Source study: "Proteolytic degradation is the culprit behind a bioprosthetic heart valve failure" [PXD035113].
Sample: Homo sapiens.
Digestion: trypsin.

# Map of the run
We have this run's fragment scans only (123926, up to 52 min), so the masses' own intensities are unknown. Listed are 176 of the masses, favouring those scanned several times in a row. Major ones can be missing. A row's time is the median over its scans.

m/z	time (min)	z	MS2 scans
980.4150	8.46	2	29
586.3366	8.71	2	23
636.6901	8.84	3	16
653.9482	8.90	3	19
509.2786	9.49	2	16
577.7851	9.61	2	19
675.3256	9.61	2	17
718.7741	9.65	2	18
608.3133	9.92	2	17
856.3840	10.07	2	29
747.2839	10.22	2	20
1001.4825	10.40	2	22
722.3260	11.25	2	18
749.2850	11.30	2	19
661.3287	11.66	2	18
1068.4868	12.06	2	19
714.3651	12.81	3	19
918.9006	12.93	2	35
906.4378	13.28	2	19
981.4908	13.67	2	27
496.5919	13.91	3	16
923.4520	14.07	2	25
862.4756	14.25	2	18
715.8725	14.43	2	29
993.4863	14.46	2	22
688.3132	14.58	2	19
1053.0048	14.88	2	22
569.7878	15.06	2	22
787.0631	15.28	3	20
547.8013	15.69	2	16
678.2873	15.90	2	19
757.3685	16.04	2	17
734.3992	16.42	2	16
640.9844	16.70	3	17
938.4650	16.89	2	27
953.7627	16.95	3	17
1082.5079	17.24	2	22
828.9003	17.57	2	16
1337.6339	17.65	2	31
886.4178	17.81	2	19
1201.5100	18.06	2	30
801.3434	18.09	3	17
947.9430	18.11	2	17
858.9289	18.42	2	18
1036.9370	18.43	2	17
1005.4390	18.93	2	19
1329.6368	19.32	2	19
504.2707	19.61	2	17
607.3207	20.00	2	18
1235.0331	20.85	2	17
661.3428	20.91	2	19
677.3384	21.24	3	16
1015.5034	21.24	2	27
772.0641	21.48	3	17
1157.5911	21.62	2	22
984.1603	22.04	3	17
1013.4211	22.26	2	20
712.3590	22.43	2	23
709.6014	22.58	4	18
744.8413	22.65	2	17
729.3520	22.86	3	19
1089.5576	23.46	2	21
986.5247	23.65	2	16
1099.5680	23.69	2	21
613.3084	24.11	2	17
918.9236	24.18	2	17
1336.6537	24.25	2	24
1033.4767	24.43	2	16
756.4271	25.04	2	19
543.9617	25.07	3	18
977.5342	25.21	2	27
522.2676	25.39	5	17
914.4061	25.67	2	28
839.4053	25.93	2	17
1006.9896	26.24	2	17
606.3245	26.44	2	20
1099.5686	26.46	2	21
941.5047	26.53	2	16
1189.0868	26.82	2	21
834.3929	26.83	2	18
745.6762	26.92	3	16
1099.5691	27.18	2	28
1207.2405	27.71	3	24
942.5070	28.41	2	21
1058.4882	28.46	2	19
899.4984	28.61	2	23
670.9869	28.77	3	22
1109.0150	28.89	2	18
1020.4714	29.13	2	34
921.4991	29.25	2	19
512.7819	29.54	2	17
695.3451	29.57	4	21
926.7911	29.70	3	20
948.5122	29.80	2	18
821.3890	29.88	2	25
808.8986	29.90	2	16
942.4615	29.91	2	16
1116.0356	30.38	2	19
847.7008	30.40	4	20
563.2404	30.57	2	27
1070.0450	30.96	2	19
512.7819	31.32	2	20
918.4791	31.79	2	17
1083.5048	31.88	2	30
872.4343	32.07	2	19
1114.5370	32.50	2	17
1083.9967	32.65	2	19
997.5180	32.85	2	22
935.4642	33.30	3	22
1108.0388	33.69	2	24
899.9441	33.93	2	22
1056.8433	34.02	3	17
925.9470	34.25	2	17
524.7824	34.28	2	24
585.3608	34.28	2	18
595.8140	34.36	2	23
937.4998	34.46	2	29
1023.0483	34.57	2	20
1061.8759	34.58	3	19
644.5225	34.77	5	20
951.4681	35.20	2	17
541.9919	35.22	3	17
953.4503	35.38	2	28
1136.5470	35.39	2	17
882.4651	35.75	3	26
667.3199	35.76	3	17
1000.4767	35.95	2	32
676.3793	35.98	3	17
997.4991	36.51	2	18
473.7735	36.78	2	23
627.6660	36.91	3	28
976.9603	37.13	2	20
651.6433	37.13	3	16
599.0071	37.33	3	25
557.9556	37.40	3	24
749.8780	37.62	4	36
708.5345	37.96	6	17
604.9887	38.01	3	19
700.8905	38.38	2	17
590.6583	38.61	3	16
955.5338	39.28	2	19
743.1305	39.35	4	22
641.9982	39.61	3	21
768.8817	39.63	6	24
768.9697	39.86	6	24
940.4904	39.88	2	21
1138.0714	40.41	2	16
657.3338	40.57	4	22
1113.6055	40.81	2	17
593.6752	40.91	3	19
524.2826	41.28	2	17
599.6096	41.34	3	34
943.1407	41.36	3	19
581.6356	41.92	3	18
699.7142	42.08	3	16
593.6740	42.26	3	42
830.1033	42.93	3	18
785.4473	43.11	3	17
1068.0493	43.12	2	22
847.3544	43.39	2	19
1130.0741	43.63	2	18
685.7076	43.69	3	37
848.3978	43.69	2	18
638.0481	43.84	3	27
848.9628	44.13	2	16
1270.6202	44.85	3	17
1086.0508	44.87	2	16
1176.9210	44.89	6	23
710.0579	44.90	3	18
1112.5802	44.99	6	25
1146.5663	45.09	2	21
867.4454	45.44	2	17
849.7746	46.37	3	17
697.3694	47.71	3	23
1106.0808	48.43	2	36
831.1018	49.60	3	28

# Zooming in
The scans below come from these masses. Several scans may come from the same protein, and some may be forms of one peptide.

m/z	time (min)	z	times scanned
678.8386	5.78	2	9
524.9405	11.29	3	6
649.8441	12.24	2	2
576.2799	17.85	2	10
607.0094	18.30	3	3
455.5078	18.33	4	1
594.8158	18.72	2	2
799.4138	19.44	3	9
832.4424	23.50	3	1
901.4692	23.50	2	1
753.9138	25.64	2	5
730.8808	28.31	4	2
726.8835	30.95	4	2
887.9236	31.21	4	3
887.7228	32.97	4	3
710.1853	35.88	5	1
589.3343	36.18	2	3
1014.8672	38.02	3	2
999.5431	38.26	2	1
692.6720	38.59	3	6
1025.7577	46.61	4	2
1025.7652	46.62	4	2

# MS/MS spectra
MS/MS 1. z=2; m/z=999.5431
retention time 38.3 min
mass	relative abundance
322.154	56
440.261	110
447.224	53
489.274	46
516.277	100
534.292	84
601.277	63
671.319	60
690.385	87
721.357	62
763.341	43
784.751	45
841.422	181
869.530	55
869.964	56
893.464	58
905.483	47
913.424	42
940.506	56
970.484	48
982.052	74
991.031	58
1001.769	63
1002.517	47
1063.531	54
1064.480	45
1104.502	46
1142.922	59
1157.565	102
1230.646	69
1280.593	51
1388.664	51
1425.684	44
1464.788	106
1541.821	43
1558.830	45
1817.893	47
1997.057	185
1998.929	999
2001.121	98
Fragment ions: [(440.261, "y4"), (841.422, "y7"), (940.506, "y8"), (1464.788, "y13"), (534.292, "b5"), (1558.830, "b14"), (516.277, "b5-H2O"), (1541.821, "b14-NH3"), (991.031, "precursor-NH3(2+)")]
First choice: FLATTPNSLLVSWQPPRA [60%]

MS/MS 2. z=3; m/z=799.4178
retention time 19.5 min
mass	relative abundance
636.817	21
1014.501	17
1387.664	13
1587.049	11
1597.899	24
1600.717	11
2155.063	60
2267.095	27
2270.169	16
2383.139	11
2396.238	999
Fragment ions: [(636.817, "y11(2+)"), (1387.664, "y12"), (2155.063, "y19"), (2396.238, "precursor")]
First choice: KIQALQQQADEAEDRAQGLQR [60%]

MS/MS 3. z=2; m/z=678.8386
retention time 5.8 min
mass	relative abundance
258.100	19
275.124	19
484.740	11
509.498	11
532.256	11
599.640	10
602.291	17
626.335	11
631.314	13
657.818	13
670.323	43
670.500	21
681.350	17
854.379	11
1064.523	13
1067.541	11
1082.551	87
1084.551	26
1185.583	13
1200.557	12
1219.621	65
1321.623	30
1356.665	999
Fragment ions: [(1082.551, "y9"), (1219.621, "y10"), (275.124, "b2"), (484.740, "y8-NH3(2+)"), (1064.523, "y9-H2O"), (854.379, "b7-H2O"), (670.323, "precursor-NH3(2+)"), (1356.665, "precursor")]
First choice: HHPEHFSGRPR [60%]

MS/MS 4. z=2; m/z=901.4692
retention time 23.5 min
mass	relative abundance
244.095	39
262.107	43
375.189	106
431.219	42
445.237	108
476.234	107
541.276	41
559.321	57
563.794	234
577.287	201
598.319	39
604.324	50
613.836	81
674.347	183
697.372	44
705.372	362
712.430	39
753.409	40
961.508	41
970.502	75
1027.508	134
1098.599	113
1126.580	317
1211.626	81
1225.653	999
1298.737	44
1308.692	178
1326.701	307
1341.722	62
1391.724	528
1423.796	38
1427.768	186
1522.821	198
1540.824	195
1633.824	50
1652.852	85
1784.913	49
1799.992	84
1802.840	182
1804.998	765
Fragment ions: [(262.107, "y2"), (375.189, "y3"), (476.234, "y4"), (577.287, "y5"), (431.219, "b4"), (674.347, "b6"), (970.502, "b9"), (1027.508, "b10"), (1126.580, "b11"), (563.794, "b11(2+)"), (1225.653, "b12"), (1326.701, "b13"), (1427.768, "b14"), (1540.824, "b15"), (244.095, "y2-H2O"), (604.324, "b12-H2O(2+)"), (1308.692, "b13-H2O"), (705.372, "b14-H2O(2+)"), (1522.821, "b15-H2O"), (1652.852, "b16-NH3")]
First choice: DTLTSRPAQGVVTTLEN [99%]

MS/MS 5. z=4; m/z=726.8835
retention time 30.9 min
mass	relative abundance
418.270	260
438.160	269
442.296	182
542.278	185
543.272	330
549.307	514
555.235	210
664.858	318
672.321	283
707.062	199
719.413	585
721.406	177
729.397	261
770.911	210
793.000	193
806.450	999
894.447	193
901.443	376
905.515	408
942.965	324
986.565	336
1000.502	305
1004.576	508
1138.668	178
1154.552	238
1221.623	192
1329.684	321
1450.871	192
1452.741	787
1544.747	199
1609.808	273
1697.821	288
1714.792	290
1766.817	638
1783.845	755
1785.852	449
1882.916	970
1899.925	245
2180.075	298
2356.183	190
Fragment ions: [(418.270, "y4"), (549.307, "y5"), (719.413, "y7"), (806.450, "y8"), (905.515, "y9"), (1004.576, "y10"), (664.858, "b12(2+)"), (543.272, "b15(3+)"), (901.443, "b17(2+)"), (1000.502, "b19(2+)"), (2356.183, "b23"), (986.565, "y10-H2O"), (1609.808, "b15-H2O"), (1697.821, "b16-NH3"), (1783.845, "b17-H2O"), (1882.916, "b18-H2O")]
First choice: EKTGPM[Oxidation]KEINLAPDSSSVVVSGLMVATK [90%]

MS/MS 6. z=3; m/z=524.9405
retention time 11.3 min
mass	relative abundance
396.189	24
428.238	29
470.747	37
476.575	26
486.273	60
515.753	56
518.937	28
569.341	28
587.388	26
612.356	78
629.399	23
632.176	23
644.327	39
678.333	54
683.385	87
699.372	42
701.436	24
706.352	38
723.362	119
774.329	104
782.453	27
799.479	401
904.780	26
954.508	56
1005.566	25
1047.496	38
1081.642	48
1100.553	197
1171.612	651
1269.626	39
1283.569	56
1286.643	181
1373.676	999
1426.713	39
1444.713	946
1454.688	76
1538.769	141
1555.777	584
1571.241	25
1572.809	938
Fragment ions: [(486.273, "y9(2+)"), (1171.612, "y11"), (1286.643, "y12"), (1373.676, "y13"), (1444.713, "y14"), (774.329, "b8"), (428.238, "y3-NH3"), (612.356, "y5-NH3"), (954.508, "y9-NH3"), (1269.626, "y12-NH3"), (678.333, "y13-H2O(2+)"), (1426.713, "y14-H2O"), (518.937, "precursor-H2O(3+)"), (1572.809, "precursor")]
First choice: KASDAEGDVAALNRR [90%]

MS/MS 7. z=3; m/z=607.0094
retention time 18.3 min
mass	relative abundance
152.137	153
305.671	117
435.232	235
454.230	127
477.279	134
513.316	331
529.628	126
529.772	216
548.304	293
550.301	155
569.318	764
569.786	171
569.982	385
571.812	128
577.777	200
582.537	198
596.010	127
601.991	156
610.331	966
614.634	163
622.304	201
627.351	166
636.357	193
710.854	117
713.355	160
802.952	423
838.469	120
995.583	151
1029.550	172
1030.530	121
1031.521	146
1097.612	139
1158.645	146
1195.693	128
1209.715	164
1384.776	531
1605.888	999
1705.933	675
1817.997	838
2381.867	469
Fragment ions: [(610.331, "y6"), (305.671, "y6(2+)"), (1030.530, "y9"), (1158.645, "y10"), (636.357, "y11(2+)"), (1384.776, "y12"), (802.952, "y14(2+)"), (1705.933, "y15"), (569.318, "y15(3+)"), (435.232, "b4"), (548.304, "b5"), (627.351, "y11-H2O(2+)")]
First choice: ITGYIIKYEKPGSPPR [90%]

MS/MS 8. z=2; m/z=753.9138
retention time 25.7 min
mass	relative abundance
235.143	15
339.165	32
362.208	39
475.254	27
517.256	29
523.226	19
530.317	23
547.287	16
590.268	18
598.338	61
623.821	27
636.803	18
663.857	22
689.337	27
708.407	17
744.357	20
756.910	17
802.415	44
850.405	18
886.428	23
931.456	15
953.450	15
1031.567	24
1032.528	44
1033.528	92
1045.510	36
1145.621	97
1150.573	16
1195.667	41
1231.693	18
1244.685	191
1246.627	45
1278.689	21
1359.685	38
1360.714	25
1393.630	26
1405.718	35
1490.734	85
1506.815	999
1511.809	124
Fragment ions: [(1032.528, "y8"), (1145.621, "y9"), (1244.685, "y10"), (362.208, "b3"), (1360.714, "b11"), (235.143, "a2"), (1506.815, "precursor")]
First choice: YVVLPRPVC[Carbamidomethyl]FEK [90%]

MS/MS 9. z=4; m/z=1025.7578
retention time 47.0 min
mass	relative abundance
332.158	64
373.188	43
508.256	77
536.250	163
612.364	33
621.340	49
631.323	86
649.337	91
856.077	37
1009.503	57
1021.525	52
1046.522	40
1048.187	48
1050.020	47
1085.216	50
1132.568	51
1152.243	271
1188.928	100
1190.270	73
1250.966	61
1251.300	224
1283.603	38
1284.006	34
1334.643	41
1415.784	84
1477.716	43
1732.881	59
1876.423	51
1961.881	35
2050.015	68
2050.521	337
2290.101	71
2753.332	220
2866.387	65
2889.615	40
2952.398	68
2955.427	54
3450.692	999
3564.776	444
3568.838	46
Fragment ions: [(2290.101, "y19"), (2753.332, "y23"), (2866.387, "y24"), (1046.522, "y27(3+)"), (3564.776, "y32"), (1188.928, "y32(3+)"), (1250.966, "y33(3+)"), (1284.006, "y34(3+)"), (536.250, "b4"), (649.337, "b5"), (332.158, "b3-H2O"), (631.323, "b5-H2O"), (508.256, "a4"), (621.340, "a5"), (2050.521, "precursor(2+)"), (373.188, "SVW internal"), (1251.300, "y33(3+) isotope")]
First choice: YSVWIGGSILASLSTFQQMWISKQEYDESGPSIVHR [55%]

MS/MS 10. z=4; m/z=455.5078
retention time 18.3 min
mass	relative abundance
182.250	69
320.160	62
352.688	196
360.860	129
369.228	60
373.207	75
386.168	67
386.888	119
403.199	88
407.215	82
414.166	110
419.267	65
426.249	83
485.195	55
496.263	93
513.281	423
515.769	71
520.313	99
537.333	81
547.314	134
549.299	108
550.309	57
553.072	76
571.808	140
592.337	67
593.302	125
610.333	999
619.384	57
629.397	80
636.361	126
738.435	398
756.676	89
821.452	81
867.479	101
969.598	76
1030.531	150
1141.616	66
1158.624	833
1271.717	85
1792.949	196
The same neutral mass as scan 7, at another charge and at about the same time. Recurring here: scan 7's y6, y9, y10 and y11(2+).
Fragment ions: [(369.228, "y3"), (513.281, "y5"), (610.333, "y6"), (738.435, "y7"), (867.479, "y8"), (1030.531, "y9"), (515.769, "y9(2+)"), (1158.624, "y10"), (386.888, "y10(3+)"), (1271.717, "y11"), (636.361, "y11(2+)"), (496.263, "y5-NH3"), (593.302, "y6-NH3"), (1141.616, "y10-NH3")]
First choice: ITGYIIKYEKPGSPPR [99%]

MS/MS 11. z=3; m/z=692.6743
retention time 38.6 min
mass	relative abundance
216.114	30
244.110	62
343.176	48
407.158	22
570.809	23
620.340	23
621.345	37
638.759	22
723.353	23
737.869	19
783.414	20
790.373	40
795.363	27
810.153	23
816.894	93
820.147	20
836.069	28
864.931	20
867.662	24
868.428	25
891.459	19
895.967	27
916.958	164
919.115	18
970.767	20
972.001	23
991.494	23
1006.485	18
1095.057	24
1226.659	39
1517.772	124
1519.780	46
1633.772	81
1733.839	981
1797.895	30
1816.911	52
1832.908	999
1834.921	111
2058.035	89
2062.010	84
Fragment ions: [(620.340, "y5"), (783.414, "y6"), (1226.659, "y10"), (1517.772, "y13"), (816.894, "y14(2+)"), (1733.839, "y15"), (1832.908, "y16"), (916.958, "y16(2+)"), (244.110, "b2"), (343.176, "b3"), (216.114, "a2"), (407.158, "DGFS internal")]
First choice: GWVTDGFSSLKDYWSTVK [90%]

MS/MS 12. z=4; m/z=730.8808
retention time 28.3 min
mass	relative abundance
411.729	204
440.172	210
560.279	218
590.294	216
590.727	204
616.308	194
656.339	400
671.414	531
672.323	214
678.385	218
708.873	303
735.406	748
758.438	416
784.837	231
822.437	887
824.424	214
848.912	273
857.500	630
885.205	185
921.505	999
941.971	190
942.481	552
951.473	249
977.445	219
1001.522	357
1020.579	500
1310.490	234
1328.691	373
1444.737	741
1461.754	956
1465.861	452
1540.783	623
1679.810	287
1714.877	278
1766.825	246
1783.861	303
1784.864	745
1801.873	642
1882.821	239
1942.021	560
Against scan 5, the neutral mass is about 15.99 Da heavier. Moved by the same mass: that scan's y7 to 735.406, y8 to 822.437, y9 to 921.505, y10 to 1020.579.
Fragment ions: [(678.385, "y6"), (735.406, "y7"), (822.437, "y8"), (411.729, "y8(2+)"), (921.505, "y9"), (1020.579, "y10"), (1328.691, "b12"), (1540.783, "b14"), (1801.873, "b17"), (671.414, "y7-CH4SO"), (758.438, "y8-CH4SO"), (656.339, "b12-NH3(2+)"), (848.912, "b16-H2O(2+)"), (1783.861, "b17-H2O"), (1784.864, "b17-NH3"), (941.971, "b18-H2O(2+)")]
First choice: EKTGPM[Oxidation]KEINLAPDSSSVVVSGLM[Oxidation]VATK [90%]

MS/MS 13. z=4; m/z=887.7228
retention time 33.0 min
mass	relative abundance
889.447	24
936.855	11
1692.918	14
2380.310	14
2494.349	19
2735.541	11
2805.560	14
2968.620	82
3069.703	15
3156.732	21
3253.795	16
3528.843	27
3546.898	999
Fragment ions: [(2380.310, "y22"), (3069.703, "y28"), (3156.732, "y29"), (1692.918, "y31(2+)")]
First choice: YEVSVYALKDTLTSRPAQGVVTTLEN[Deamidated]VSPPRR [40%]; YEVSVYALKDTLTSRPAQ[Deamidated]GVVTTLENVSPPRR [10%]
Localization is not certain.

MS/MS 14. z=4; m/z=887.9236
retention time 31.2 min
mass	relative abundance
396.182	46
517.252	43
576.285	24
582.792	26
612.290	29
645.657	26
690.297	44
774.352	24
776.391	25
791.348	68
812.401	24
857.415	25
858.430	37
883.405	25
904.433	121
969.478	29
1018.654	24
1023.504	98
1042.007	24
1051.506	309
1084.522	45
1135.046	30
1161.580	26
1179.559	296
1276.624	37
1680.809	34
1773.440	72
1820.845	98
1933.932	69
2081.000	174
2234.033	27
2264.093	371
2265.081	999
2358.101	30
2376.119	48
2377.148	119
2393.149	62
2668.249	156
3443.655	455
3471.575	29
Fragment ions: [(612.290, "y10(2+)"), (776.391, "y14(2+)"), (690.297, "b5"), (791.348, "b6"), (396.182, "b6(2+)"), (904.433, "b7"), (1051.506, "b8"), (1179.559, "b9"), (1276.624, "b10"), (812.401, "b13(2+)"), (1680.809, "b14"), (1084.522, "y19-H2O(2+)"), (517.252, "b8-H2O(2+)"), (1023.504, "a8"), (883.405, "precursor-H2O(4+)")]
First choice: FRC[Carbamidomethyl]PETLFQPSFIGME[Carbamidomethyl]SAGIHETTYNSIMK [20%]; FRC[Carbamidomethyl]PETLFQPSFIGM[Carbamidomethyl]ESAGIHETTYNSIMK [15%]
Localization is not certain.

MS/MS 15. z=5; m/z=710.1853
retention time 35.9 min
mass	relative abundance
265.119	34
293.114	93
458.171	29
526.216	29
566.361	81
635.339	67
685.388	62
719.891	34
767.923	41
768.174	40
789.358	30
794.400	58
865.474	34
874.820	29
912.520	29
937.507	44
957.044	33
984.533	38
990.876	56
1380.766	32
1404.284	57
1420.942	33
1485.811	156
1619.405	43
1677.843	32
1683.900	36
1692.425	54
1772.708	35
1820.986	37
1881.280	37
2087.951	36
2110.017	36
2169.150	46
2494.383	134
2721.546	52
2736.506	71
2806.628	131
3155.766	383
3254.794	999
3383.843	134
Fragment ions: [(635.339, "y11(2+)"), (1820.986, "y17"), (2494.383, "y23"), (874.820, "y24(3+)"), (912.520, "y25(3+)"), (3155.766, "y29"), (3254.794, "y30"), (3383.843, "y31"), (1692.425, "y31(2+)"), (293.114, "b2"), (1619.405, "y30-NH3(2+)"), (1683.900, "y31-NH3(2+)"), (265.119, "a2")]
First choice: YEVSVYALKDTLTSRPAQGVVTTLENVSPPRR [90%]

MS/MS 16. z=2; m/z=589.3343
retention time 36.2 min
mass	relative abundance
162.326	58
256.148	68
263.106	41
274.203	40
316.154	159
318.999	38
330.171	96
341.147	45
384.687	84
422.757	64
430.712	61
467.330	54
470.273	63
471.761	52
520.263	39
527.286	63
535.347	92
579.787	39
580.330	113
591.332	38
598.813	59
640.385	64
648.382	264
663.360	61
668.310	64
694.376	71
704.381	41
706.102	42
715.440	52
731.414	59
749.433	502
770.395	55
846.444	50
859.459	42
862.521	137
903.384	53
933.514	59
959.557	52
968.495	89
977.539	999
Fragment ions: [(648.382, "y5"), (749.433, "y6"), (862.521, "y7"), (977.539, "y8"), (316.154, "b3"), (731.414, "y6-H2O"), (422.757, "y7-H2O(2+)"), (580.330, "precursor-H2O(2+)")]
First choice: SIDLTNFLVR [85%]

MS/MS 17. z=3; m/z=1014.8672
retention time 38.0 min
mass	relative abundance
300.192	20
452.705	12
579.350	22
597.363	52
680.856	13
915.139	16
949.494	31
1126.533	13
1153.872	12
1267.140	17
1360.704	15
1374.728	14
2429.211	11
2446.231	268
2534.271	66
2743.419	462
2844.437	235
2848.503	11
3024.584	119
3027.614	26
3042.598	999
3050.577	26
Fragment ions: [(2446.231, "y22"), (1267.140, "y23(2+)"), (2743.419, "y25"), (915.139, "y25(3+)"), (2844.437, "y26"), (300.192, "b3"), (597.363, "b6"), (2429.211, "y22-NH3"), (579.350, "b6-H2O"), (3042.598, "precursor")]
First choice: VVTPLSPPTNLHLEANPDTGVLTVSWER [60%]

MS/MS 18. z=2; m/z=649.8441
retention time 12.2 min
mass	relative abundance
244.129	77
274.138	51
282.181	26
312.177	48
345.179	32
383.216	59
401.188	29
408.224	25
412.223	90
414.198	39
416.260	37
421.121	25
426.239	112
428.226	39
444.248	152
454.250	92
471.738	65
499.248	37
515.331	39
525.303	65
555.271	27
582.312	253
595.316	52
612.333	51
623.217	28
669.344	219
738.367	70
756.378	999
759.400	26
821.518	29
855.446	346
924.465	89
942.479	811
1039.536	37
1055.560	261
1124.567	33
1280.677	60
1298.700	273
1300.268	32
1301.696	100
Fragment ions: [(312.177, "y2"), (383.216, "y3"), (454.250, "y4"), (582.312, "y6"), (669.344, "y7"), (756.378, "y8"), (855.446, "y9"), (428.226, "y9(2+)"), (942.479, "y10"), (471.738, "y10(2+)"), (1055.560, "y11"), (244.129, "b3"), (444.248, "b5"), (1124.567, "b13"), (738.367, "y8-H2O"), (924.465, "y10-H2O"), (426.239, "b5-H2O"), (525.303, "b6-H2O"), (612.333, "b7-H2O"), (274.138, "SVS internal")]
First choice: SGVLSVSSGAAAHR [99%]

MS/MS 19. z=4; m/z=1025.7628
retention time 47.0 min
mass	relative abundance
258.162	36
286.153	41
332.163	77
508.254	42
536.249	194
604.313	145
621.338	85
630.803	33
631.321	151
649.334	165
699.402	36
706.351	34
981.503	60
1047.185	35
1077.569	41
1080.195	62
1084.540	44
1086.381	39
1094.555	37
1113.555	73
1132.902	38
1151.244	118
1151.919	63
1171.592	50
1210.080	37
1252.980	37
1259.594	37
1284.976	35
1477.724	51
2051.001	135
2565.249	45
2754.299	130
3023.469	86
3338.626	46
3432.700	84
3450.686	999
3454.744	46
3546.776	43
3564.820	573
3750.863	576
Fragment ions: [(981.503, "y9"), (1259.594, "y11"), (2565.249, "y21"), (1151.244, "y31(3+)"), (3564.820, "y32"), (3750.863, "y33"), (536.249, "b4"), (649.334, "b5"), (706.351, "b6"), (3546.776, "y32-H2O"), (332.163, "b3-H2O"), (631.321, "b5-H2O"), (508.254, "a4"), (621.338, "a5"), (258.162, "VW-CO internal"), (286.153, "VW internal")]
First choice: YSVWIGGSILASLSTFQQMWISKQEYDESGPSIVHR [55%]

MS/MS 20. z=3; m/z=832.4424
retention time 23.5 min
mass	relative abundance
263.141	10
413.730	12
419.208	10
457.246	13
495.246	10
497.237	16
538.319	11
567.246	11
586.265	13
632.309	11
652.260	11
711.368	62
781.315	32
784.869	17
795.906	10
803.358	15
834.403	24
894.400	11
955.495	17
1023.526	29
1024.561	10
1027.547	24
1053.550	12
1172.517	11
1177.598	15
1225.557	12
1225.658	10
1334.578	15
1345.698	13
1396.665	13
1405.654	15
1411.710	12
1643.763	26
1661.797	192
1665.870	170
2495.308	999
Fragment ions: [(413.730, "y7(2+)"), (955.495, "y8"), (1225.658, "b12"), (1024.561, "y19-NH3(2+)"), (2495.308, "precursor")]
First choice: DTLTSRPAQGVVTTLEN[Deamidated]VSPPRR [55%]

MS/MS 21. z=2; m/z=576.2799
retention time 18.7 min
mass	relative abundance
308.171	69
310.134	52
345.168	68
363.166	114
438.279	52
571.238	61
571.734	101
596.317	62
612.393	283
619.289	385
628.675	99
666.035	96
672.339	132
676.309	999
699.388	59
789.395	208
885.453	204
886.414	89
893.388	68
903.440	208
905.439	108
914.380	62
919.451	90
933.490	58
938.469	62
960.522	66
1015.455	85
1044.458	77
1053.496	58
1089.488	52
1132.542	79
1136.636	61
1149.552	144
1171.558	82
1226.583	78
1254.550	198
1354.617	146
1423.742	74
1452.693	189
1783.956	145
Fragment ions: [(619.289, "y5"), (676.309, "y6"), (789.395, "y7"), (903.440, "y8"), (363.166, "b3"), (886.414, "y8-NH3")]
First choice: FTNIGPDTMR [90%]

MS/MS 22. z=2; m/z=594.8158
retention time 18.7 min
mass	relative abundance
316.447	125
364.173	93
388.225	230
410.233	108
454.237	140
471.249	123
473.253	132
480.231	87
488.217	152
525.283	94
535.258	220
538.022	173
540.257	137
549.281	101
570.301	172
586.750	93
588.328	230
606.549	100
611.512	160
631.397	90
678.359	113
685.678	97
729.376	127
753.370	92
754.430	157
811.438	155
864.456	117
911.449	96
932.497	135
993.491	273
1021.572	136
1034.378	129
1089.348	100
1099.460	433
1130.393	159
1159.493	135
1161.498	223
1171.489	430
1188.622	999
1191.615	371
Fragment ions: [(388.225, "y4"), (588.328, "y6"), (864.456, "y8"), (454.237, "b4"), (1188.622, "precursor")]
First choice: PVQEFTVPGSK [55%]

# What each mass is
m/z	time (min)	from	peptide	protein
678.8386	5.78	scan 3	HHPEHFSGRPR (uncertain)	FN1, if the peptide is right
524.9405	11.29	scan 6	KASDAEGDVAALNRR	a variant or close relative of TPM4
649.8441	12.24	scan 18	SGVLSVSSGAAAHR	LAMA4
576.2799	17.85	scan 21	FTNIGPDTMR	FN1
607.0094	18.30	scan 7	ITGYIIKYEKPGSPPR	FN1
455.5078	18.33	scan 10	ITGYIIKYEKPGSPPR	FN1
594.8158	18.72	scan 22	PVQEFTVPGSK (uncertain)	FN1, if the peptide is right
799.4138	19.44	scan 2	KIQALQQQADEAEDRAQGLQR (uncertain)	TPM4, if the peptide is right
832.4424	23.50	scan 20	DTLTSRPAQGVVTTLEN[Deamidated]VSPPRR (uncertain)	FN1, if the peptide is right
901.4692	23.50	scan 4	DTLTSRPAQGVVTTLEN	FN1
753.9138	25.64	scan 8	YVVLPRPVC[Carbamidomethyl]FEK	LAMB1
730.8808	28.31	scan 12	EKTGPM[Oxidation]KEINLAPDSSSVVVSGLM[Oxidation]VATK	FN1
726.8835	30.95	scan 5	EKTGPM[Oxidation]KEINLAPDSSSVVVSGLMVATK	FN1
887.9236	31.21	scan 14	FRC[Carbamidomethyl]PETLFQPSFIGME[Carbamidomethyl]SAGIHETTYNSIMK (only a guess)	ACTA2 (or a close relative), if the peptide is right
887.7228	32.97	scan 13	YEVSVYALKDTLTSRPAQGVVTTLEN[Deamidated]VSPPRR (only a guess)	FN1, if the peptide is right
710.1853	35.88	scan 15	YEVSVYALKDTLTSRPAQGVVTTLENVSPPRR	FN1
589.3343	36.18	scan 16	SIDLTNFLVR	FN1
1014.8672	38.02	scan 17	VVTPLSPPTNLHLEANPDTGVLTVSWER (uncertain)	FN1, if the peptide is right
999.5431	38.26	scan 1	FLATTPNSLLVSWQPPRA (uncertain)	FN1, if the peptide is right
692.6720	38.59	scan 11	GWVTDGFSSLKDYWSTVK	APOC3
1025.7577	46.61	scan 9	YSVWIGGSILASLSTFQQMWISKQEYDESGPSIVHR (uncertain)	-
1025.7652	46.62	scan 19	YSVWIGGSILASLSTFQQMWISKQEYDESGPSIVHR (uncertain)	-

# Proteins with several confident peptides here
- Scans 4, 5, 7, 10, 12, 15, 16 and 21: 6 peptides of Fibronectin (FN1, P02751). These scans cover residues 1366-1375, 1383-1392, 1851-1910 and 2021-2036 of its 2477 residues. Scans 1, 3, 13, 17, 20 and 22 may belong here too.